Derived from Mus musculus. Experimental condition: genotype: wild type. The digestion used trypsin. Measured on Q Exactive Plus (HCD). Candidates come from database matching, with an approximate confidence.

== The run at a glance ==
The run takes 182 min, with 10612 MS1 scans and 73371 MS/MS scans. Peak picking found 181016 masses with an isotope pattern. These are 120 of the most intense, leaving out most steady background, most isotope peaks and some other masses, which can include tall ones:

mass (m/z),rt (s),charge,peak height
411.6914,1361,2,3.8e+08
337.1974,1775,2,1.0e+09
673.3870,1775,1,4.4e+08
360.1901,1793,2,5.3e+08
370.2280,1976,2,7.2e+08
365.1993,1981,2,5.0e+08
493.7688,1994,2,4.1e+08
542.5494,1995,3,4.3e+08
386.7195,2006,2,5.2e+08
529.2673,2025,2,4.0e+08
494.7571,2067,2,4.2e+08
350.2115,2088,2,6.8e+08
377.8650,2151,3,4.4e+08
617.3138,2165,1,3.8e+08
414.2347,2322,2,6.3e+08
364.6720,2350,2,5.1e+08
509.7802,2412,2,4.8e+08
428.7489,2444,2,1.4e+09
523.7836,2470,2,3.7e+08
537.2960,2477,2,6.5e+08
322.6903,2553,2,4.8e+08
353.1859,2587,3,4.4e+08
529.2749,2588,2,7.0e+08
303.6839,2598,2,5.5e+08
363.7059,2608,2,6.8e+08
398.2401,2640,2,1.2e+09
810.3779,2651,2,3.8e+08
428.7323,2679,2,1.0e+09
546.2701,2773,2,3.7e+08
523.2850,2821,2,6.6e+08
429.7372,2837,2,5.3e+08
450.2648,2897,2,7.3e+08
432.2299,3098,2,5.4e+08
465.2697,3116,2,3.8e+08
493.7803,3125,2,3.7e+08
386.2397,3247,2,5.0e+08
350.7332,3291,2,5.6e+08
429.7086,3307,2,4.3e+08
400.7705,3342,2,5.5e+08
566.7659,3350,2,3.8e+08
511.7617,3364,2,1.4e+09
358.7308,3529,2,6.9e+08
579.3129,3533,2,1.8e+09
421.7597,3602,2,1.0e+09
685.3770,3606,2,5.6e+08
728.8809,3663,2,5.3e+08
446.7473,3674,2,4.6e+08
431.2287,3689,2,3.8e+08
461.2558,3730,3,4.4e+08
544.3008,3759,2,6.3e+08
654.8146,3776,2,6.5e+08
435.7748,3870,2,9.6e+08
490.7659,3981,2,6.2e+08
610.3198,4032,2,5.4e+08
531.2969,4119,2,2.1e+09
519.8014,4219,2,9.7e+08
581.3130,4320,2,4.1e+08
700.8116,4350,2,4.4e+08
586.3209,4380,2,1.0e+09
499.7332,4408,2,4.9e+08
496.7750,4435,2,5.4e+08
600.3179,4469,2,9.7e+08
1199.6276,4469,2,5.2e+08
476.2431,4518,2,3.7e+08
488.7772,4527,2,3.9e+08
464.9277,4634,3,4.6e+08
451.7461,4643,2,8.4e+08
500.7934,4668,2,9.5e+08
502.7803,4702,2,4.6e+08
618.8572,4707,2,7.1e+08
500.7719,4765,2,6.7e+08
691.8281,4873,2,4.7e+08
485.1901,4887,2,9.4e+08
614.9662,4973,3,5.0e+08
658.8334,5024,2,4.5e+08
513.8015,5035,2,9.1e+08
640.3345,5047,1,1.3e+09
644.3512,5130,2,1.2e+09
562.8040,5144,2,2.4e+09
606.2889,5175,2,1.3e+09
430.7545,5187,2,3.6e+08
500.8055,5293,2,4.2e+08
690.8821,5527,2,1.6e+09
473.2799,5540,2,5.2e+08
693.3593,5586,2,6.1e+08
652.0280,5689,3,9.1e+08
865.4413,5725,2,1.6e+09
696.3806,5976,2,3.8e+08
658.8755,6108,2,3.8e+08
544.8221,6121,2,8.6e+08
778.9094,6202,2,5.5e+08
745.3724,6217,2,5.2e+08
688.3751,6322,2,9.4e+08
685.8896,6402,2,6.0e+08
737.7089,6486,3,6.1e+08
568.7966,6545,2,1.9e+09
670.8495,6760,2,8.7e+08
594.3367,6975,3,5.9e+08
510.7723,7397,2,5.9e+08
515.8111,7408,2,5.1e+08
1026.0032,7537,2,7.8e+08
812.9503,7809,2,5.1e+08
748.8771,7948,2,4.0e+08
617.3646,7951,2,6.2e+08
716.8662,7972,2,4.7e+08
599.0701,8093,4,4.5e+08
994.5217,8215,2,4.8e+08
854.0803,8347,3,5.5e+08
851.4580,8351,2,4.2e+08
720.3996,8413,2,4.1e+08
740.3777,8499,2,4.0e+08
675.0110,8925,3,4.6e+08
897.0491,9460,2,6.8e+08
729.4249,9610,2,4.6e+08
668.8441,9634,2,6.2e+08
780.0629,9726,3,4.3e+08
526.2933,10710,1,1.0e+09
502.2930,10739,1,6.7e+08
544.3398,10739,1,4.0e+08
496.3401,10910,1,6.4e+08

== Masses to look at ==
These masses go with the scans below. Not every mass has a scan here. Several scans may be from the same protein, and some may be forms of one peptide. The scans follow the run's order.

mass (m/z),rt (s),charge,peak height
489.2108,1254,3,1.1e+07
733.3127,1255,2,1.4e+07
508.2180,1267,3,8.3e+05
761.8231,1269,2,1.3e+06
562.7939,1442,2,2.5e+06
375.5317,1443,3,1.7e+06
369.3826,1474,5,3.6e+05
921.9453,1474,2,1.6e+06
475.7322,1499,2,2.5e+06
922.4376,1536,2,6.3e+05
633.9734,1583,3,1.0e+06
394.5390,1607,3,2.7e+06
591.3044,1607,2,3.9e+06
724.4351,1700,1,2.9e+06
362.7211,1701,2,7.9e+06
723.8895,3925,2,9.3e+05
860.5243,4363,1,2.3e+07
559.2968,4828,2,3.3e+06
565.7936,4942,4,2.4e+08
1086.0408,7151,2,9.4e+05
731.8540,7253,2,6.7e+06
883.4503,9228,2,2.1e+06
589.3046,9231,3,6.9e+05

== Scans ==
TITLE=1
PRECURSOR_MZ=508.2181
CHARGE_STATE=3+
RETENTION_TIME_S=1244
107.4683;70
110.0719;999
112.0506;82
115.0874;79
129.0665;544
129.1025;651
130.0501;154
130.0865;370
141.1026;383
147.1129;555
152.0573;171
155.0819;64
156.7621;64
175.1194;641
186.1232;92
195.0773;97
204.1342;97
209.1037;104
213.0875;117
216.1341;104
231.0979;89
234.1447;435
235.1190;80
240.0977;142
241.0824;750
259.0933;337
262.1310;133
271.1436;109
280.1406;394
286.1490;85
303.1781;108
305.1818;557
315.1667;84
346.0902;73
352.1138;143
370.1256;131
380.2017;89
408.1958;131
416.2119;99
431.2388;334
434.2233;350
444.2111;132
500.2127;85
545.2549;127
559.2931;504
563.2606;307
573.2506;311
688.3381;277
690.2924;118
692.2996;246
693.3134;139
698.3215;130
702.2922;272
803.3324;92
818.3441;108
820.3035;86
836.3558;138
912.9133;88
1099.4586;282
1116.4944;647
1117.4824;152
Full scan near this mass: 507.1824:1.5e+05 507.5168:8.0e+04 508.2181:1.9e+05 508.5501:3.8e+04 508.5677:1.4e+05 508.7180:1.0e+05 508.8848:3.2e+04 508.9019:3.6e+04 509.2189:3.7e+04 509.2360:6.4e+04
Rank 1: [+57.0215]-KEEEEEEEEASK (prob. 0.65); else K[+57.0215]EEEEEEEEASK (prob. 0.05)
Fragment ions, assuming the first: y(1) at 147.1129; y(2) at 234.1447; y(3) at 305.1818; y(4) at 434.2233; y(5) at 563.2606; b(1) at 186.1232; b(2) at 315.1667; b(3) at 444.2111; b(4) at 573.2506; b(5) at 702.2922; y(1)-H2O at 129.1025; y(1)-NH3 at 130.0865; y(2)-H2O at 216.1341; y(4)-NH3^2 at 209.1037; y(5)-H2O at 545.2549; y(7)-H2O at 803.3324; a(3) at 416.2119

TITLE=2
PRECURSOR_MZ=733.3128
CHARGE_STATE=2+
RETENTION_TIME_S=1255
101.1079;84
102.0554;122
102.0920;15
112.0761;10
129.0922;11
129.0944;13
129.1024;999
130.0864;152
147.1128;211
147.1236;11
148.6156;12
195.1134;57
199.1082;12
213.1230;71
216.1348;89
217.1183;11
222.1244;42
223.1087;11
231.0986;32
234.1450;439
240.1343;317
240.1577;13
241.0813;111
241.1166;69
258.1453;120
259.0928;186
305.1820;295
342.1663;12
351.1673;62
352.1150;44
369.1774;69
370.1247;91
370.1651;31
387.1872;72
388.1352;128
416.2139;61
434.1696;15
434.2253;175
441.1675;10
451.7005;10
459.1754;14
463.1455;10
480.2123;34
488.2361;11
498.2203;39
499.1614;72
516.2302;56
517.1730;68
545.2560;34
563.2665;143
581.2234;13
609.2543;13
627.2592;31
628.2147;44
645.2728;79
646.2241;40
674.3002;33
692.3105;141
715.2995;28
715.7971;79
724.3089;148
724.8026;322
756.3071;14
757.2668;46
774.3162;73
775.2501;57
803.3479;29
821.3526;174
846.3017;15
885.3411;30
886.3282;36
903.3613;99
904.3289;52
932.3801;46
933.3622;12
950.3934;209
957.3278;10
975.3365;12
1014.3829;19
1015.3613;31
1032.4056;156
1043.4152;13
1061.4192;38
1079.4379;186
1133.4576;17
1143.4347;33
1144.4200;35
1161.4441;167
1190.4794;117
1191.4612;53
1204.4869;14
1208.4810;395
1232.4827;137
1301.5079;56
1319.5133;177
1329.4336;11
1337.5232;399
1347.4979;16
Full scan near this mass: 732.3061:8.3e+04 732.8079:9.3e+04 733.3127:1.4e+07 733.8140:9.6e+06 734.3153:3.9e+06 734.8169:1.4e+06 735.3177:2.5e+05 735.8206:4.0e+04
Rank 1: KEEEEEEEEASK (prob. 0.99)
Fragment ions: y(1) at 147.1128; y(2) at 234.1450; y(3) at 305.1820; y(4) at 434.2253; y(5) at 563.2665; y(6) at 692.3105; y(7) at 821.3526; y(8) at 950.3934; y(9) at 1079.4379; y(10) at 1208.4810; y(11) at 1337.5232; b(2) at 258.1453; b(3) at 387.1872; b(4) at 516.2302; b(5) at 645.2728; b(6) at 774.3162; b(7) at 903.3613; b(8) at 1032.4056; b(9) at 1161.4441; b(9)^2 at 581.2234; b(10) at 1232.4827; b(11) at 1319.5133; y(1)-H2O at 129.1024; y(1)-NH3 at 130.0864; y(2)-H2O at 216.1348; y(2)-NH3 at 217.1183; y(4)-H2O at 416.2139; y(5)-H2O at 545.2560; y(6)-H2O at 674.3002; y(7)-H2O at 803.3479; y(8)-H2O at 932.3801; y(8)-NH3 at 933.3622; y(9)-H2O at 1061.4192; y(10)-H2O at 1190.4794; y(10)-NH3 at 1191.4612; b(2)-H2O at 240.1343; b(2)-NH3 at 241.1166; b(3)-H2O at 369.1774; b(3)-NH3 at 370.1651; b(4)-H2O at 498.2203; b(5)-H2O at 627.2592; b(6)-H2O at 756.3071; b(7)-H2O at 885.3411; b(7)-NH3 at 886.3282; b(8)-H2O at 1014.3829; b(9)-H2O at 1143.4347; b(9)-NH3 at 1144.4200; b(11)-H2O at 1301.5079; a(1) at 101.1079; a(4) at 488.2361; a(10) at 1204.4869; precursor-H2O^2 at 724.3089; precursor-NH3^2 at 724.8026; internal EE-CO at 231.0986; internal EE-H2O at 241.0813; internal EE at 259.0928; internal EEE-H2O at 370.1247; internal EEE at 388.1352; internal EEEA at 459.1754; imm(E) at 102.0554

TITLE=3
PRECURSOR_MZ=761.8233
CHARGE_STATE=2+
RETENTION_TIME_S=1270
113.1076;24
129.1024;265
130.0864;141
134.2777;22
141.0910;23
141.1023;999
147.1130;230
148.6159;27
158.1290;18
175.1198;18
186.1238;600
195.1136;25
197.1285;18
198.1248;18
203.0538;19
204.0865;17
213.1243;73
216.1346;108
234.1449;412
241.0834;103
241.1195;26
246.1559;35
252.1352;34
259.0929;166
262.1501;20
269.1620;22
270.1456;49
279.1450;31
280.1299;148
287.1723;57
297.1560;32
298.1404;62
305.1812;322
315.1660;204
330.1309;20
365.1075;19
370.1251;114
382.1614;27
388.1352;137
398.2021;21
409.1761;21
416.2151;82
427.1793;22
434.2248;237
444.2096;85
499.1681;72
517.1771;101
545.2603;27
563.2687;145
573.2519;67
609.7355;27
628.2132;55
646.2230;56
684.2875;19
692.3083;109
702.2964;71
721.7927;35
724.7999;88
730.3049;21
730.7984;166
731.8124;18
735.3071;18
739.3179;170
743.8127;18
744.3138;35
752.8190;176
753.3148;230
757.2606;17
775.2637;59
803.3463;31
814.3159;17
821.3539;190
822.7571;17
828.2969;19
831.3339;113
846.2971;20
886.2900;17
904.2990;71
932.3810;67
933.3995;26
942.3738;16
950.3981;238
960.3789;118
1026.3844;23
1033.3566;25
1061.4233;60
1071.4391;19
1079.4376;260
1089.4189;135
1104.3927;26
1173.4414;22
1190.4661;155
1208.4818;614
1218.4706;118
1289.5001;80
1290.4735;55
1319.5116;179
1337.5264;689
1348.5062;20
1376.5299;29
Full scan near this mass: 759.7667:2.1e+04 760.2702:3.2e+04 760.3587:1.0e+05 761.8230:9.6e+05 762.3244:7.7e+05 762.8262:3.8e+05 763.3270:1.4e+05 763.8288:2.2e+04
Against scan 2, the neutral mass is about 57.02 Da heavier. Shared peaks include scan 2's y(4), y(5), y(6), y(7), y(8), y(9), y(10) and y(11). Shifted by that mass: that scan's b(2) to 315.1660, b(3) to 444.2096, b(4) to 573.2519, b(5) to 702.2964, b(6) to 831.3339.
Rank 1: [+57.0215]-KEEEEEEEEASK (prob. 0.75); else K[+57.0215]EEEEEEEEASK (prob. 0.10)
Fragment ions, assuming the first: y(1) at 147.1130; y(2) at 234.1449; y(3) at 305.1812; y(4) at 434.2248; y(5) at 563.2687; y(6) at 692.3083; y(7) at 821.3539; y(8) at 950.3981; y(9) at 1079.4376; y(10) at 1208.4818; y(11) at 1337.5264; b(1) at 186.1238; b(2) at 315.1660; b(3) at 444.2096; b(4) at 573.2519; b(5) at 702.2964; b(6) at 831.3339; b(7) at 960.3789; b(8) at 1089.4189; b(9) at 1218.4706; b(9)^2 at 609.7355; b(10) at 1289.5001; b(11) at 1376.5299; y(1)-H2O at 129.1024; y(1)-NH3 at 130.0864; y(2)-H2O at 216.1346; y(5)-H2O at 545.2603; y(7)-H2O at 803.3463; y(8)-H2O at 932.3810; y(9)-H2O at 1061.4233; y(10)-H2O at 1190.4661; y(11)-H2O at 1319.5116; b(2)-H2O at 297.1560; b(2)-NH3 at 298.1404; b(3)-NH3 at 427.1793; b(5)-H2O at 684.2875; b(6)-NH3 at 814.3159; b(7)-H2O at 942.3738; a(1) at 158.1290; a(2) at 287.1723; a(3) at 416.2151; precursor-H2O^2 at 752.8190; precursor-NH3^2 at 753.3148; internal EE-H2O at 241.0834; internal EE at 259.0929; internal EEA at 330.1309; internal EEE-H2O at 370.1251; internal EEE at 388.1352; internal EEEE at 517.1771

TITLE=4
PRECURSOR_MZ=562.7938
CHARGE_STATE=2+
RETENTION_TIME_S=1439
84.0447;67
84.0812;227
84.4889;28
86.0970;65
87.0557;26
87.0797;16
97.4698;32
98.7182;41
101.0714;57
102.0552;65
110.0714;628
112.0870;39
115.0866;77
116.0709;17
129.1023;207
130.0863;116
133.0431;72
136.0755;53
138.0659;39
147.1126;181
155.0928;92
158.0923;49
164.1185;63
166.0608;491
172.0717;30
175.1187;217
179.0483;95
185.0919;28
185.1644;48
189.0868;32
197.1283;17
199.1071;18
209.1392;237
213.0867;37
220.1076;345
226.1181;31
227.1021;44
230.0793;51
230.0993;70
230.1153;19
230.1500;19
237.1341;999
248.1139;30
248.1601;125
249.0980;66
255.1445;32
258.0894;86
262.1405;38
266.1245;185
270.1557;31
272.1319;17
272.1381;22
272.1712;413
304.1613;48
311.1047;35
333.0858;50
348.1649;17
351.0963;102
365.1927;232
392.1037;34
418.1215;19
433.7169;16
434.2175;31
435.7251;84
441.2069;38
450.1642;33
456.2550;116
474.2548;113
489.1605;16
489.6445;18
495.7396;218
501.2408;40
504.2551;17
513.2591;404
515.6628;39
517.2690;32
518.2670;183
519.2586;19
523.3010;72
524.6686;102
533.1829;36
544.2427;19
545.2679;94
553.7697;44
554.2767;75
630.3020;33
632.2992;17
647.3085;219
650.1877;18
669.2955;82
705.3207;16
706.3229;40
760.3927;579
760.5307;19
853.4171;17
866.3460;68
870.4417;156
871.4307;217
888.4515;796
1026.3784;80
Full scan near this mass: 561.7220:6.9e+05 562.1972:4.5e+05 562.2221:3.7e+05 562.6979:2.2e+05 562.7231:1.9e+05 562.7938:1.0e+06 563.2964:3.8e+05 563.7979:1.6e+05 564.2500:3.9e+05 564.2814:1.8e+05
Rank 1: VHQLETQNR (prob. 0.99)
Fragment ions: y(1) at 175.1187; y(4) at 518.2670; y(5) at 647.3085; y(6) at 760.3927; y(7) at 888.4515; y(8)^2 at 513.2591; b(2) at 237.1341; b(3) at 365.1927; b(5)^2 at 304.1613; y(1)-NH3 at 158.0923; y(2)-NH3 at 272.1381; y(4)-NH3 at 501.2408; y(7)-H2O at 870.4417; y(7)-NH3 at 871.4307; y(7)-H2O^2 at 435.7251; y(8)-H2O^2 at 504.2551; b(3)-NH3 at 348.1649; a(2) at 209.1392; precursor-NH3^2 at 554.2767; internal TQ at 230.1153; internal HQ at 266.1245; imm(E-H2O) at 84.0447; imm(L/I) at 86.0970; imm(N) at 87.0557; imm(Q) at 101.0714; imm(E) at 102.0552; imm(H) at 110.0714; imm(R-NH3) at 112.0870

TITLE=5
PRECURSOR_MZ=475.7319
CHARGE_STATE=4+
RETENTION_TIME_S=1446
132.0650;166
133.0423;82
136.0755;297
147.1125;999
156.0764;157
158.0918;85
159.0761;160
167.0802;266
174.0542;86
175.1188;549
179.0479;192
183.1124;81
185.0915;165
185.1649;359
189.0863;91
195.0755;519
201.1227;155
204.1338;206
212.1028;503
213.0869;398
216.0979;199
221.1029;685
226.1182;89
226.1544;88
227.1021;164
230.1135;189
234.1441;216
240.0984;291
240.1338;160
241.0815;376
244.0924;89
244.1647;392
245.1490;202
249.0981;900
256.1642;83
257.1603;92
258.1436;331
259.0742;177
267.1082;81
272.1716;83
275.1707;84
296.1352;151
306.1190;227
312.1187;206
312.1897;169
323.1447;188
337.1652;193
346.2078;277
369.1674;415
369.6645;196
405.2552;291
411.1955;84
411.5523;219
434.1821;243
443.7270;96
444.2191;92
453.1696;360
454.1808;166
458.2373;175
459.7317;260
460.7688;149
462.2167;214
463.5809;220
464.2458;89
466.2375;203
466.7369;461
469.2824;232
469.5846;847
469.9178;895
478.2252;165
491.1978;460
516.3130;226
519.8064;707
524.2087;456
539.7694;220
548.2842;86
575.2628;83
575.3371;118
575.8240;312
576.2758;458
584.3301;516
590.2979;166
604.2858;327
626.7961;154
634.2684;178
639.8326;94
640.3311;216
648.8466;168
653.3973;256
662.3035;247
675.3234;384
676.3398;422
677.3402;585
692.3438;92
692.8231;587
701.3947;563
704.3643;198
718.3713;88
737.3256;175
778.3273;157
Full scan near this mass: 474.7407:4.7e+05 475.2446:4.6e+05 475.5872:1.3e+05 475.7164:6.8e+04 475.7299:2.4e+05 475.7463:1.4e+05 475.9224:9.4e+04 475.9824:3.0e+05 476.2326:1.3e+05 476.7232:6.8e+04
Rank 1: [+57.0215]-HEEAPGHRPTTNPNASK (prob. 0.25); else HEE[+57.0215]APGHRPTTNPNASK (prob. 0.10); else H[+57.0215]EEAPGHRPTTNPNASK (prob. 0.05)
Fragment ions, assuming the first: y(1) at 147.1125; y(2) at 234.1441; y(12)^2 at 640.3311; b(3) at 453.1696; b(4) at 524.2087; b(12)^2 at 692.8231; b(12)^3 at 462.2167; b(2)-H2O at 306.1190; b(10)-H2O^2 at 576.2758; b(11)-H2O^2 at 626.7961; a(2) at 296.1352

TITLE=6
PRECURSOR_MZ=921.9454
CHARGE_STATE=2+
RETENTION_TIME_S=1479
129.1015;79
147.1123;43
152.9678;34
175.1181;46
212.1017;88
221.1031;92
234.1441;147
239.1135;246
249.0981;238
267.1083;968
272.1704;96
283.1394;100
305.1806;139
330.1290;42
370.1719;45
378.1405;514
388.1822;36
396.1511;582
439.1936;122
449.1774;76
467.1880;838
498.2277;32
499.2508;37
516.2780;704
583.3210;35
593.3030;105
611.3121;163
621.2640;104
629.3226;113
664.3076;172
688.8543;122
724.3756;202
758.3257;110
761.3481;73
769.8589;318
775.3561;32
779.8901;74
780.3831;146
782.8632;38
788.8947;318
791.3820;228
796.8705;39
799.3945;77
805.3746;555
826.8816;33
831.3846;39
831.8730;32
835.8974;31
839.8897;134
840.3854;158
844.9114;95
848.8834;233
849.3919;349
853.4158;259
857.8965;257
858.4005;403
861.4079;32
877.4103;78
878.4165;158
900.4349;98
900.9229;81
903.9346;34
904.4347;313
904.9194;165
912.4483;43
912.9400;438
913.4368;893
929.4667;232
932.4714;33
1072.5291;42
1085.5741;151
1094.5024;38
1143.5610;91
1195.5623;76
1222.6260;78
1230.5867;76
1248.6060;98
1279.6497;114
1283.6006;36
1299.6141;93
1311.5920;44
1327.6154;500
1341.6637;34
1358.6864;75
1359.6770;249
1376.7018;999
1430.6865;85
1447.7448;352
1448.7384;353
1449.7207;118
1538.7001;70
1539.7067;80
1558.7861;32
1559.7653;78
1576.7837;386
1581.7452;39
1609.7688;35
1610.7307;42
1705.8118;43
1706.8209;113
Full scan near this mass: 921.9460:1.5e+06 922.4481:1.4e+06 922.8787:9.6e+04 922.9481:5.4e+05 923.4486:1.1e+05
Rank 1: HEEAPGHRPTTNPNASK (prob. 0.99)
Fragment ions: y(1) at 147.1123; y(2) at 234.1441; y(3) at 305.1806; y(5) at 516.2780; y(9) at 929.4667; y(10) at 1085.5741; y(11) at 1222.6260; y(12) at 1279.6497; y(13) at 1376.7018; y(13)^2 at 688.8543; y(14) at 1447.7448; y(14)^2 at 724.3756; y(15) at 1576.7837; y(15)^2 at 788.8947; y(16) at 1705.8118; y(16)^2 at 853.4158; b(2) at 267.1083; b(3) at 396.1511; b(4) at 467.1880; b(6) at 621.2640; b(7) at 758.3257; b(12) at 1327.6154; b(12)^2 at 664.3076; b(14) at 1538.7001; b(14)^2 at 769.8589; b(15)^2 at 805.3746; b(16)^2 at 848.8834; y(1)-H2O at 129.1015; y(5)-NH3 at 499.2508; y(9)-NH3 at 912.4483; y(13)-H2O at 1358.6864; y(13)-NH3 at 1359.6770; y(15)-H2O at 1558.7861; y(15)-NH3 at 1559.7653; y(15)-H2O^2 at 779.8901; y(15)-NH3^2 at 780.3831; y(16)-NH3^2 at 844.9114; b(2)-H2O at 249.0981; b(3)-H2O at 378.1405; b(4)-H2O at 449.1774; b(10)-H2O at 1094.5024; b(11)-H2O at 1195.5623; b(14)-NH3^2 at 761.3481; b(15)-NH3^2 at 796.8705; b(16)-H2O^2 at 839.8897; b(16)-NH3^2 at 840.3854; a(2) at 239.1135; a(4) at 439.1936; a(12) at 1299.6141; precursor-H2O^2 at 912.9400; precursor-NH3^2 at 913.4368; internal NP at 212.1017; internal PNA at 283.1394; internal EEA at 330.1290; internal PNAS at 370.1719; b(16)^2 isotope at 849.3919; y(14) isotope at 1448.7384; b(14) isotope at 1539.7067

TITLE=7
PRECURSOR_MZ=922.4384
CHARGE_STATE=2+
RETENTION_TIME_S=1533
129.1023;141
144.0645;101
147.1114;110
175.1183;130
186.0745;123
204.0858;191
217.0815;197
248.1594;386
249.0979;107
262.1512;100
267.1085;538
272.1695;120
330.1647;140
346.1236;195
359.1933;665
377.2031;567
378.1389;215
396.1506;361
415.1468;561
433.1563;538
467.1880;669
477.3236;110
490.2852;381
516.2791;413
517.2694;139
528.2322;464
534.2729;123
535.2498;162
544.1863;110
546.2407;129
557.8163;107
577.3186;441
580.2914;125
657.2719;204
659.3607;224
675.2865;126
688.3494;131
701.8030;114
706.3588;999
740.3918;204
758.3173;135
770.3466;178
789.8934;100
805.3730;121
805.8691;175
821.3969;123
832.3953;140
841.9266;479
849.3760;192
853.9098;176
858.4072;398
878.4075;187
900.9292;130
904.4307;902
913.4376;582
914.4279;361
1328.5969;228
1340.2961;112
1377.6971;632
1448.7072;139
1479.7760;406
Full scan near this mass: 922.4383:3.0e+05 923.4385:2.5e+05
Against scan 6, this peptide measures about 0.99 Da heavier. Recurring here: that scan's b(2), b(3), b(4), b(7), y(1) and y(5). Shifted by that mass, divided by the ion's charge: that scan's b(12) to 1328.5969, b(14)^2 to 770.3466, b(15)^2 to 805.8691, b(16)^2 to 849.3760, y(13) to 1377.6971.
Rank 1: HEEAPGHRPTTN[+0.9840]PNASK (prob. 0.90)
Fragment ions: y(1) at 147.1114; y(5) at 516.2791; y(13) at 1377.6971; y(14) at 1448.7072; y(16)^2 at 853.9098; b(2) at 267.1085; b(3) at 396.1506; b(4) at 467.1880; b(7) at 758.3173; b(8) at 914.4279; b(12) at 1328.5969; b(14)^2 at 770.3466; b(15)^2 at 805.8691; b(16)^2 at 849.3760; y(1)-H2O at 129.1023; b(2)-H2O at 249.0979; b(3)-H2O at 378.1389; b(5)-H2O at 546.2407; precursor-H2O^2 at 913.4376

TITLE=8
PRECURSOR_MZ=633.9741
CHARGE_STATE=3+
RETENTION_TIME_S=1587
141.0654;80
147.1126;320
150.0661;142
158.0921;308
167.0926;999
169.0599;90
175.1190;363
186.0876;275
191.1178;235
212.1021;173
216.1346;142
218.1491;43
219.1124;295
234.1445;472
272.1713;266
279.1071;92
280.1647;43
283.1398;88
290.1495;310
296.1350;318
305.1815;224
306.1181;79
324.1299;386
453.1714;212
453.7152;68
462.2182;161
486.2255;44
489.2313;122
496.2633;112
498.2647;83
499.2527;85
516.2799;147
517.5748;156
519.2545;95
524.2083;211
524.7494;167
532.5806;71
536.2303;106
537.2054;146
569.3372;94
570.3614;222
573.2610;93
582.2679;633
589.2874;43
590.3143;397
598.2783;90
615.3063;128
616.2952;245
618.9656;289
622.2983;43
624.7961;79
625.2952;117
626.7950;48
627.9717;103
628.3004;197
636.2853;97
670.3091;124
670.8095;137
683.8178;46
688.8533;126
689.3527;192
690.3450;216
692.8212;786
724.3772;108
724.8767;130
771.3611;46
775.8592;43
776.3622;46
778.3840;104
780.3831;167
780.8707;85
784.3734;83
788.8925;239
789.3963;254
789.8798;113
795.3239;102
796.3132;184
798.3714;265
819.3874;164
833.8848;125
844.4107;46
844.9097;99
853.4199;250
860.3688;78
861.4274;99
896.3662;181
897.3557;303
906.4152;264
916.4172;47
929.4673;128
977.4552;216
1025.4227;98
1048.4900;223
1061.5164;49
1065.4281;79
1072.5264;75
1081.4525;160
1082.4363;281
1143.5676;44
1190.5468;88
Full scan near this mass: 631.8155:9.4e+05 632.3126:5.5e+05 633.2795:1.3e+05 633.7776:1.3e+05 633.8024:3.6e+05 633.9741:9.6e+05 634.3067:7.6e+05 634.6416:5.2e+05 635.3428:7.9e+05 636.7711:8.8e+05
Relative to scan 6, this peptide measures about 57.02 Da heavier. Shared peaks include scan 6's y(2), y(3), y(5), y(9), y(13)^2, y(14)^2, y(15)^2 and y(16)^2. Shifted by that mass, divided by the ion's charge: that scan's b(2) to 324.1299, b(3) to 453.1714, b(4) to 524.2083, b(12)^2 to 692.8212, b(14)^2 to 798.3714.
Rank 1: H[+57.0215]EEAPGHRPTTNPNASK (prob. 0.60); else [+57.0215]-HEEAPGHRPTTNPNASK (prob. 0.25)
Fragment ions, assuming the first: y(1) at 147.1126; y(2) at 234.1445; y(3) at 305.1815; y(5) at 516.2799; y(9) at 929.4673; y(13)^2 at 688.8533; y(14)^2 at 724.3772; y(15)^2 at 788.8925; y(16)^2 at 853.4199; b(2) at 324.1299; b(3) at 453.1714; b(4) at 524.2083; b(8)^2 at 486.2255; b(12)^2 at 692.8212; b(14)^2 at 798.3714; b(15)^2 at 833.8848; y(2)-H2O at 216.1346; y(5)-H2O at 498.2647; y(5)-NH3 at 499.2527; y(15)-NH3^2 at 780.3831; y(16)-H2O^2 at 844.4107; y(16)-NH3^2 at 844.9097; b(2)-H2O at 306.1181; b(11)-H2O^2 at 626.7950; b(12)-H2O^2 at 683.8178; a(1) at 167.0926; a(2) at 296.1350; precursor-H2O^3 at 627.9717; precursor-NH3^3 at 628.3004; internal PNA at 283.1398; internal PTTNPN at 625.2952; y(13)^2 isotope at 689.3527; y(14)^2 isotope at 724.8767; y(15)^2 isotope at 789.3963

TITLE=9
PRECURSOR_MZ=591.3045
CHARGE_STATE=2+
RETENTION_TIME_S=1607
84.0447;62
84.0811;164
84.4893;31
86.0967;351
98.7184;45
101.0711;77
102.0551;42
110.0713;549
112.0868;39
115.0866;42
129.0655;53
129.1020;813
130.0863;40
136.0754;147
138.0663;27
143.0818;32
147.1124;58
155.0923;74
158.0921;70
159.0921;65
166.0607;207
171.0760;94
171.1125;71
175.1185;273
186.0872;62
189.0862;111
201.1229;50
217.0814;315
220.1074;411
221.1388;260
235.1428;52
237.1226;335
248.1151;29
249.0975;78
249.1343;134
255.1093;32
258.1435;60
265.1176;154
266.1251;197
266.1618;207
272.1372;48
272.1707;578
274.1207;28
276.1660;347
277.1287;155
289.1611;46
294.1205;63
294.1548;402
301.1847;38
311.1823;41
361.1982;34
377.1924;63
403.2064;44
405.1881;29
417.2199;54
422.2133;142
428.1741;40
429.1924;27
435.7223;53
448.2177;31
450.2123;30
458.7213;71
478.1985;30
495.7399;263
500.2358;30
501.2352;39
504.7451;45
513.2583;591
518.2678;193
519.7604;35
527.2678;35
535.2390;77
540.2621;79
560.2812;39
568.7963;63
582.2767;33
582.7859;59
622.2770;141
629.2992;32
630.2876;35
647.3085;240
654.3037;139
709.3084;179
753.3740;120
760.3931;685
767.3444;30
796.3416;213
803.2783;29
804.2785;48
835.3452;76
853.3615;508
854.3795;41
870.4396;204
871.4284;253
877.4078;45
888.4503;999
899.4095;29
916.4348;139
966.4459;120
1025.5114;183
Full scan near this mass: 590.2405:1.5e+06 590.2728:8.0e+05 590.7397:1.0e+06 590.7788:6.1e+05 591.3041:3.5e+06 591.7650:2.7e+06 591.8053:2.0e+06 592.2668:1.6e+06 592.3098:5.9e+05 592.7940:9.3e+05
Against scan 4, this peptide measures about 57.02 Da heavier. Shared peaks include that scan's y(1), y(4), y(5), y(6), y(7) and y(8)^2. Moved by the same mass: scan 4's b(2) to 294.1548, b(3) to 422.2133.
Rank 1: [+57.0215]-VHQLETQNR (prob. 0.85)
Fragment ions: y(1) at 175.1185; y(2) at 289.1611; y(3) at 417.2199; y(4) at 518.2678; y(5) at 647.3085; y(6) at 760.3931; y(7) at 888.4503; y(8) at 1025.5114; y(8)^2 at 513.2583; b(2) at 294.1548; b(3) at 422.2133; y(1)-NH3 at 158.0921; y(2)-NH3 at 272.1372; y(4)-NH3 at 501.2352; y(5)-H2O at 629.2992; y(5)-NH3 at 630.2876; y(7)-H2O at 870.4396; y(7)-NH3 at 871.4284; y(7)-H2O^2 at 435.7223; y(8)-NH3^2 at 504.7451; b(3)-NH3 at 405.1881; a(1) at 129.1020; a(2) at 266.1618; precursor-NH3^2 at 582.7859; internal HQ at 266.1251; imm(E-H2O) at 84.0447; imm(L/I) at 86.0967; imm(Q) at 101.0711; imm(E) at 102.0551; imm(H) at 110.0713; imm(R-NH3) at 112.0868

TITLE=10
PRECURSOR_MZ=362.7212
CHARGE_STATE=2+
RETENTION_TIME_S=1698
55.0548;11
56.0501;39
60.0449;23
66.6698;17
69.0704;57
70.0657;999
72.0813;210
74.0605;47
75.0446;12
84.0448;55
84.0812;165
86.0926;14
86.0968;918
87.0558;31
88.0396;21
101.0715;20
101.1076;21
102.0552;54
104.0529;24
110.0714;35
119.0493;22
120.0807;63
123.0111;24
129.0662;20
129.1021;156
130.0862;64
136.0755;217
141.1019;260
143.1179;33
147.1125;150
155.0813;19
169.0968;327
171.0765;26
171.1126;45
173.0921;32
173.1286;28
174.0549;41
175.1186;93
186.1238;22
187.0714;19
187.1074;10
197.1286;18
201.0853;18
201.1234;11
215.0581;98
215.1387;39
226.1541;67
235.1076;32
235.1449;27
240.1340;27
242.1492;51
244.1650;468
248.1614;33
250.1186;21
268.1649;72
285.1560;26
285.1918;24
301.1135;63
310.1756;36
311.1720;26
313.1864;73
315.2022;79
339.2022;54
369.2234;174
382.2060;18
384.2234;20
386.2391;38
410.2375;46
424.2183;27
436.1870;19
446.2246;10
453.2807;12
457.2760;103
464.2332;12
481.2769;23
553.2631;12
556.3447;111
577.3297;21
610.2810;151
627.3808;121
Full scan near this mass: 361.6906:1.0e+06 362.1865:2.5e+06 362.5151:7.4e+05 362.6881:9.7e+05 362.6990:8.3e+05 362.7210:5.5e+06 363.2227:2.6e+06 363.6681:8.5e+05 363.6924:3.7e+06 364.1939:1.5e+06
Rank 1: PAVAAAPK (prob. 0.99)
Fragment ions: y(1) at 147.1125; y(2) at 244.1650; y(3) at 315.2022; y(4) at 386.2391; y(5) at 457.2760; y(6) at 556.3447; y(7) at 627.3808; b(2) at 169.0968; b(3) at 268.1649; b(4) at 339.2022; b(5) at 410.2375; b(6) at 481.2769; y(1)-H2O at 129.1021; y(1)-NH3 at 130.0862; y(2)-H2O at 226.1541; a(2) at 141.1019; a(6) at 453.2807; internal AV-CO at 143.1179; internal AV at 171.1126; internal AAP at 240.1340; internal AVA at 242.1492; internal AAAP at 311.1720; internal AVAA at 313.1864; imm(P) at 70.0657; imm(V) at 72.0813; imm(K-NH3) at 84.0812; imm(K) at 101.1076

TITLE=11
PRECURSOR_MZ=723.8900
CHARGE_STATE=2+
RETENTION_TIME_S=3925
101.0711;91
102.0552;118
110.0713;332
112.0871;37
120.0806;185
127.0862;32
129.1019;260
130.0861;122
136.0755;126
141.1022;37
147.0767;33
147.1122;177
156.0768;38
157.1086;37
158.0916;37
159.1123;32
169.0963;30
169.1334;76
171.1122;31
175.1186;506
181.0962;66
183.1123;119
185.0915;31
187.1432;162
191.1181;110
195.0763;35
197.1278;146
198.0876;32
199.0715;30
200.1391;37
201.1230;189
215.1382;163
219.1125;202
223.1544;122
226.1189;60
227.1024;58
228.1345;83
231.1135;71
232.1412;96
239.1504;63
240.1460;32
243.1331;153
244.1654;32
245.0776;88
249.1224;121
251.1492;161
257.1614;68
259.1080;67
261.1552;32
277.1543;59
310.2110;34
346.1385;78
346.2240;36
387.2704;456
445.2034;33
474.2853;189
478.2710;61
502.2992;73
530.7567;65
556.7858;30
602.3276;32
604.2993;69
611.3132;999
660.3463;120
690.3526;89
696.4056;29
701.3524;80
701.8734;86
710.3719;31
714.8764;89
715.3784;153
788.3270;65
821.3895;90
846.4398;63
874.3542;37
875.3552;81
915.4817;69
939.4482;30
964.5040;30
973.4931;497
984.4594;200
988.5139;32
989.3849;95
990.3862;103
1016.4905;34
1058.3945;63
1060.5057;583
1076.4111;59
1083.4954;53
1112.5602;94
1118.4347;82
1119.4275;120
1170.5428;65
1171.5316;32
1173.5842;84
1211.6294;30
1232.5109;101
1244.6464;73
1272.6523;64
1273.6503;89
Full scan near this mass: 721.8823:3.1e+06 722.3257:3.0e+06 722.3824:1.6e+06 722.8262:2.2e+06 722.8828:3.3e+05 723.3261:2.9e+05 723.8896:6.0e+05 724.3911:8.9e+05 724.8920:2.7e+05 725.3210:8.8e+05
Rank 1: AFVRPSGTEDIVR (prob. 0.99)
Fragment ions: y(1) at 175.1186; y(3) at 387.2704; y(4) at 502.2992; y(9) at 973.4931; b(2) at 219.1125; b(4) at 474.2853; b(7) at 715.3784; b(10) at 1060.5057; b(10)^2 at 530.7567; b(11) at 1173.5842; b(12) at 1272.6523; y(1)-H2O at 157.1086; y(1)-NH3 at 158.0916; y(2)-NH3 at 257.1614; y(10)-NH3 at 1112.5602; y(10)-NH3^2 at 556.7858; y(11)-NH3 at 1211.6294; a(2) at 191.1181; precursor-H2O^2 at 714.8764; imm(E) at 102.0552; imm(R-NH3) at 112.0871; imm(F) at 120.0806; b(12) isotope at 1273.6503

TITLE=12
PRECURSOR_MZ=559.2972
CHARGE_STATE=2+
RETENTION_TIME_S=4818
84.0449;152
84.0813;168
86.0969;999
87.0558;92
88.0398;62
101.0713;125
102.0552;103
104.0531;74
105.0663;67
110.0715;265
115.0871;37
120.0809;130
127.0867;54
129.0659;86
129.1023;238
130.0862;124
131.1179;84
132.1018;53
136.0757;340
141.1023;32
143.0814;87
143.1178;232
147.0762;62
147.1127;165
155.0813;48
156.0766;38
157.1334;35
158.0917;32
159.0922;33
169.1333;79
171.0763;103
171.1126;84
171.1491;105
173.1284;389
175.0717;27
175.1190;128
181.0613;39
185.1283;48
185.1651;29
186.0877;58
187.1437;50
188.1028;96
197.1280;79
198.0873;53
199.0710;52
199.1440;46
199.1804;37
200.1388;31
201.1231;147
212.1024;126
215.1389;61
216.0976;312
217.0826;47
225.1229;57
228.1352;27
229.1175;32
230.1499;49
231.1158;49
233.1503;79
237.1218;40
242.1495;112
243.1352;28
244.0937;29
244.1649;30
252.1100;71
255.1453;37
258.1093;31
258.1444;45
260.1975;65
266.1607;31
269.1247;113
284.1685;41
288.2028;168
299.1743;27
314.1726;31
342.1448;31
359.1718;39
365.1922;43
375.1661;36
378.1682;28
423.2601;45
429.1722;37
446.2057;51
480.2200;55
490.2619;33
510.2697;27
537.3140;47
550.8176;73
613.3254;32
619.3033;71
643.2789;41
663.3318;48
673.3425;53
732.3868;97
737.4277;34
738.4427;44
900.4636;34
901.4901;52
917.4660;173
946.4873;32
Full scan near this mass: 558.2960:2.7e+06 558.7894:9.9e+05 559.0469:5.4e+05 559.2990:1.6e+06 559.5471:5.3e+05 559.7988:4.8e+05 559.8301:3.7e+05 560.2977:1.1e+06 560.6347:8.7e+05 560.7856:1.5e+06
Rank 1: SIGQLESDLR (prob. 0.90)
Fragment ions: y(1) at 175.1190; y(2) at 288.2028; y(4) at 490.2619; y(5) at 619.3033; y(6) at 732.3868; y(8) at 917.4660; b(2) at 201.1231; b(3) at 258.1444; y(1)-NH3 at 158.0917; a(2) at 173.1284; a(3) at 230.1499; imm(E-H2O) at 84.0449; imm(L/I) at 86.0969; imm(D) at 88.0398; imm(Q) at 101.0713; imm(E) at 102.0552

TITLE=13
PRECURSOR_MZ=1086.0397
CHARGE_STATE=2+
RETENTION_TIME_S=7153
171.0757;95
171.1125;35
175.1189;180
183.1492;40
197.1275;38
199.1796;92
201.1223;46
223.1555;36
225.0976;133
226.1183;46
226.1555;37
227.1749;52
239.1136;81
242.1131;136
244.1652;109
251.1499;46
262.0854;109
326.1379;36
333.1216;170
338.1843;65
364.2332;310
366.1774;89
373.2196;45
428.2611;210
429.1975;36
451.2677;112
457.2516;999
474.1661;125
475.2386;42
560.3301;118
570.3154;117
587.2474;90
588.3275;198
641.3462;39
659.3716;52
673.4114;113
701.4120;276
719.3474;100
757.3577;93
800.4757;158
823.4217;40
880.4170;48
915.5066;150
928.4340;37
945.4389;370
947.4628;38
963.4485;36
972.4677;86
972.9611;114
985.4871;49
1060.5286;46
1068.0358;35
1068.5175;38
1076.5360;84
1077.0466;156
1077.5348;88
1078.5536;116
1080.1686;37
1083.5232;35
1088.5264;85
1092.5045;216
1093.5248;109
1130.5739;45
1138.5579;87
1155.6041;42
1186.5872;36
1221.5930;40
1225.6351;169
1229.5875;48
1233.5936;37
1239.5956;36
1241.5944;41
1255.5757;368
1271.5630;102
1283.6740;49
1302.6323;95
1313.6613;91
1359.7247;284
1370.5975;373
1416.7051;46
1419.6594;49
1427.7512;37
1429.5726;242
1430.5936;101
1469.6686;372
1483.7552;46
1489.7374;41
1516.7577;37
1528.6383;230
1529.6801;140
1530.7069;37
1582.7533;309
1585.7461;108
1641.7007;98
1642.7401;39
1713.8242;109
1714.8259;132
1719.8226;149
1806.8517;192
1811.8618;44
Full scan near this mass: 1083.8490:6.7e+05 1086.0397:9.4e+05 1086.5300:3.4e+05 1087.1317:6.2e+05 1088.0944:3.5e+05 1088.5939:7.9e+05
Rank 1: ILHSHLVDYFPEFDGPQR as its M+1 isotope (prob. 0.99)
Fragment ions: y(1) at 175.1189; y(4) at 457.2516; y(6) at 719.3474; y(8) at 945.4389; y(9) at 1092.5045; y(10) at 1255.5757; y(11) at 1370.5975; y(12) at 1469.6686; y(13) at 1582.7533; y(14) at 1719.8226; y(15) at 1806.8517; y(16)^2 at 972.4677; b(2) at 227.1749; b(3) at 364.2332; b(4) at 451.2677; b(5) at 588.3275; b(6) at 701.4120; b(7) at 800.4757; b(8) at 915.5066; b(9) at 1078.5536; b(10) at 1225.6351; b(14) at 1713.8242; y(16)-H2O^2 at 963.4485; b(5)-H2O at 570.3154; a(2) at 199.1796; a(5) at 560.3301; a(6) at 673.4114; precursor-H2O^2 at 1076.5360; internal LH-CO at 223.1555; internal HS at 225.0976; internal PQ at 226.1183; internal LH at 251.1499; internal LHS at 338.1843; internal LHSH at 475.2386; y(16)^2 isotope at 972.9611; precursor-H2O^2 isotope at 1077.0466; b(14) isotope at 1714.8259

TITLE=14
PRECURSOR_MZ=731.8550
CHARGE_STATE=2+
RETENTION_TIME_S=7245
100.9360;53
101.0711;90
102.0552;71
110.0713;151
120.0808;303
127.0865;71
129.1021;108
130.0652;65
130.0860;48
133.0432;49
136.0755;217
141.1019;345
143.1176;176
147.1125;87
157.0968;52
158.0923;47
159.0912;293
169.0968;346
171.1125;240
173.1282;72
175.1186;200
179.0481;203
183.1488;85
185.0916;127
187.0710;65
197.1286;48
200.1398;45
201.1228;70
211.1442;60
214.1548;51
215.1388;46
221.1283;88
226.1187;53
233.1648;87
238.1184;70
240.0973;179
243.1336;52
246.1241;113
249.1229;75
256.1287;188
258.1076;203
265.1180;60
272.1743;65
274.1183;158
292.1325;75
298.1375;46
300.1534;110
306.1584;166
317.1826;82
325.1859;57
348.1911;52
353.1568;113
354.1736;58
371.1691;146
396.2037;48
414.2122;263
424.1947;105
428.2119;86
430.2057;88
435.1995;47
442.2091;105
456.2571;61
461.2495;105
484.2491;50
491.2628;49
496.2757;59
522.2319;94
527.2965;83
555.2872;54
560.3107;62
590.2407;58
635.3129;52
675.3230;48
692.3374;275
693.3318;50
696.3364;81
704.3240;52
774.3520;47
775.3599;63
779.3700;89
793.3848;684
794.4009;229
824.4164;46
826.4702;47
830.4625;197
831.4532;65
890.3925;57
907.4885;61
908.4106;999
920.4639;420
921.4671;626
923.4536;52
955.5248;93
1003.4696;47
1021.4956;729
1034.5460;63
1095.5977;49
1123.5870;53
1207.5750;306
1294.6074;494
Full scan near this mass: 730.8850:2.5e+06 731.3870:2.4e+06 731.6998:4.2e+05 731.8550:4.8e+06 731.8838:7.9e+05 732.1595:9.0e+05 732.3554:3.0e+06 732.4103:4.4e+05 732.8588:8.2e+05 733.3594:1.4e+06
Rank 1: APSWIDTGLSEMR (prob. 0.99)
Fragment ions: y(1) at 175.1186; y(2) at 306.1584; y(3) at 435.1995; y(4) at 522.2319; y(5) at 635.3129; y(6) at 692.3374; y(7) at 793.3848; y(8) at 908.4106; y(9) at 1021.4956; y(10) at 1207.5750; y(11) at 1294.6074; y(12)^2 at 696.3364; b(2) at 169.0968; b(3) at 256.1287; b(4) at 442.2091; b(5) at 555.2872; y(1)-NH3 at 158.0923; y(8)-H2O at 890.3925; b(3)-H2O at 238.1184; b(4)-H2O at 424.1947; b(9)-H2O at 923.4536; a(2) at 141.1019; a(4) at 414.2122; a(5) at 527.2965; internal GL-CO at 143.1176; internal PS-CO at 157.0968; internal GL at 171.1125; internal LS-CO at 173.1282; internal PS at 185.0916; internal LS at 201.1228; internal SW-CO at 246.1241; internal SW at 274.1183; internal PSW-H2O at 353.1568; internal PSW at 371.1691; imm(E) at 102.0552; imm(W) at 159.0912

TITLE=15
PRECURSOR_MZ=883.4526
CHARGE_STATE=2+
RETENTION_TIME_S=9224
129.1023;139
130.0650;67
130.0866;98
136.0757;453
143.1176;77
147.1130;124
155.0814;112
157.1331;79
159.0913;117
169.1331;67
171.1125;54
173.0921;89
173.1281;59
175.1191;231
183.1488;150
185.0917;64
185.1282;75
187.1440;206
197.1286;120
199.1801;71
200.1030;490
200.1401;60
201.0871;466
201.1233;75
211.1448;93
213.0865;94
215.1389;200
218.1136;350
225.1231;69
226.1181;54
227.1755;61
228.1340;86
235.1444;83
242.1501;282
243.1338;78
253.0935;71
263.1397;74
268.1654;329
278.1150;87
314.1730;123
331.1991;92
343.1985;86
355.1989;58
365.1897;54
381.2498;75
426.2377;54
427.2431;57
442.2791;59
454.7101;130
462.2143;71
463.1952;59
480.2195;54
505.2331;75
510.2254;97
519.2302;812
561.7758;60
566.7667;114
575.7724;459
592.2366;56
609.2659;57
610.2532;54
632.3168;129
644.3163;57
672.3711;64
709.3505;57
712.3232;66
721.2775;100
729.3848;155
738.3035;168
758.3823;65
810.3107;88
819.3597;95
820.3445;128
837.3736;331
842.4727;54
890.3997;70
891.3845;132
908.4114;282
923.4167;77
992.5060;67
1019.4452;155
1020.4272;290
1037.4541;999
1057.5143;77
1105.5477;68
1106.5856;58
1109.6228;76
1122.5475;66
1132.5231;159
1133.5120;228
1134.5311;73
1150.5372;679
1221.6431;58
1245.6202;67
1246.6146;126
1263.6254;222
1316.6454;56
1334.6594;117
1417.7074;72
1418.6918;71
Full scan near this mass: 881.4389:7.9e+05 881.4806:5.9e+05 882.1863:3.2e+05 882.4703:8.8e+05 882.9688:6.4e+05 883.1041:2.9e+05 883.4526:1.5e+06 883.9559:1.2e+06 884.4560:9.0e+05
Rank 1: QVHDEEVAELLATLQA (prob. 0.99)
Fragment ions: y(2) at 218.1136; y(3) at 331.1991; b(2) at 228.1340; b(3) at 365.1897; b(4) at 480.2195; b(5) at 609.2659; b(6) at 738.3035; b(7) at 837.3736; b(8) at 908.4114; b(8)^2 at 454.7101; b(9) at 1037.4541; b(9)^2 at 519.2302; b(10) at 1150.5372; b(10)^2 at 575.7724; b(11) at 1263.6254; b(11)^2 at 632.3168; b(12) at 1334.6594; y(2)-H2O at 200.1030; y(2)-NH3 at 201.0871; y(3)-NH3 at 314.1730; b(4)-H2O at 462.2143; b(4)-NH3 at 463.1952; b(5)-NH3 at 592.2366; b(6)-NH3 at 721.2775; b(7)-H2O at 819.3597; b(7)-NH3 at 820.3445; b(8)-H2O at 890.3997; b(8)-NH3 at 891.3845; b(9)-H2O at 1019.4452; b(9)-NH3 at 1020.4272; b(9)-H2O^2 at 510.2254; b(10)-H2O at 1132.5231; b(10)-NH3 at 1133.5120; b(10)-H2O^2 at 566.7667; b(11)-H2O at 1245.6202; b(12)-H2O at 1316.6454; b(13)-H2O at 1417.7074; b(13)-NH3 at 1418.6918; b(13)-H2O^2 at 709.3505; a(2) at 200.1401; a(10) at 1122.5475; internal VA-CO at 143.1176; internal AT-H2O at 155.0814; internal LA-CO at 157.1331; internal VA at 171.1125; internal AT at 173.0921; internal LA at 185.1282; internal TL-CO at 187.1440; internal TL-H2O at 197.1286; internal LL-CO at 199.1801; internal TL at 215.1389; internal EL-H2O at 225.1231; internal LL at 227.1755; internal LQ at 242.1501; internal EL at 243.1338; internal HD at 253.0935; internal TLQ at 343.1985

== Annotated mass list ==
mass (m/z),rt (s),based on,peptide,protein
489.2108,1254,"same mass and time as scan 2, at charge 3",KEEEEEEEEASK,Ina
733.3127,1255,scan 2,KEEEEEEEEASK,Ina
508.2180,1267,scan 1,[+57.0215]-KEEEEEEEEASK (uncertain),"Ina, if the peptide is right"
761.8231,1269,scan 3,[+57.0215]-KEEEEEEEEASK (site uncertain),Ina
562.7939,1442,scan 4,VHQLETQNR,Ina
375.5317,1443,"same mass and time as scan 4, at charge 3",VHQLETQNR,Ina
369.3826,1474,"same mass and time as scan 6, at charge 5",HEEAPGHRPTTNPNASK,Csrp1
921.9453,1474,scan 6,HEEAPGHRPTTNPNASK,Csrp1
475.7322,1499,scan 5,[+57.0215]-HEEAPGHRPTTNPNASK (only a guess),"Csrp1, if the peptide is right"
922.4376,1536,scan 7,HEEAPGHRPTTN[+0.9840]PNASK,Csrp1
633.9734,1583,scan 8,H[+57.0215]EEAPGHRPTTNPNASK (site uncertain),Csrp1
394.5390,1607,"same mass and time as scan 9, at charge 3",[+57.0215]-VHQLETQNR,Ina
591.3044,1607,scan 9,[+57.0215]-VHQLETQNR,Ina
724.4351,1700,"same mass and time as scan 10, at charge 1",PAVAAAPK,Cryab
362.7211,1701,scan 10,PAVAAAPK,Cryab
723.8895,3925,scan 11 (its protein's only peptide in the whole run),AFVRPSGTEDIVR,Pgm3 (rests on one peptide)
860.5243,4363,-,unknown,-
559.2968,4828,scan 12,SIGQLESDLR,Ina
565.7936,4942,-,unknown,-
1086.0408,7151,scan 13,ILHSHLVDYFPEFDGPQR as its M+1 isotope,Gna11
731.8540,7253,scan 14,APSWIDTGLSEMR,Cryab
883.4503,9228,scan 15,QVHDEEVAELLATLQA,Ina
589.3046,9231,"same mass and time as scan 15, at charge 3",QVHDEEVAELLATLQA,Ina

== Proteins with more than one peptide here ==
- Scans 2, 3, 4, 9, 12 and 15: 4 peptides of Alpha-internexin (Ina, P46660). These scans cover residues 112-120, 229-244, 357-366 and 448-459 of its 501 residues. Scan 1 may belong here too.
- Scans 10 and 14: 2 peptides of Alpha-crystallin B chain (Cryab, P23927). These scans cover residues 57-69 and 167-174 of its 175 residues.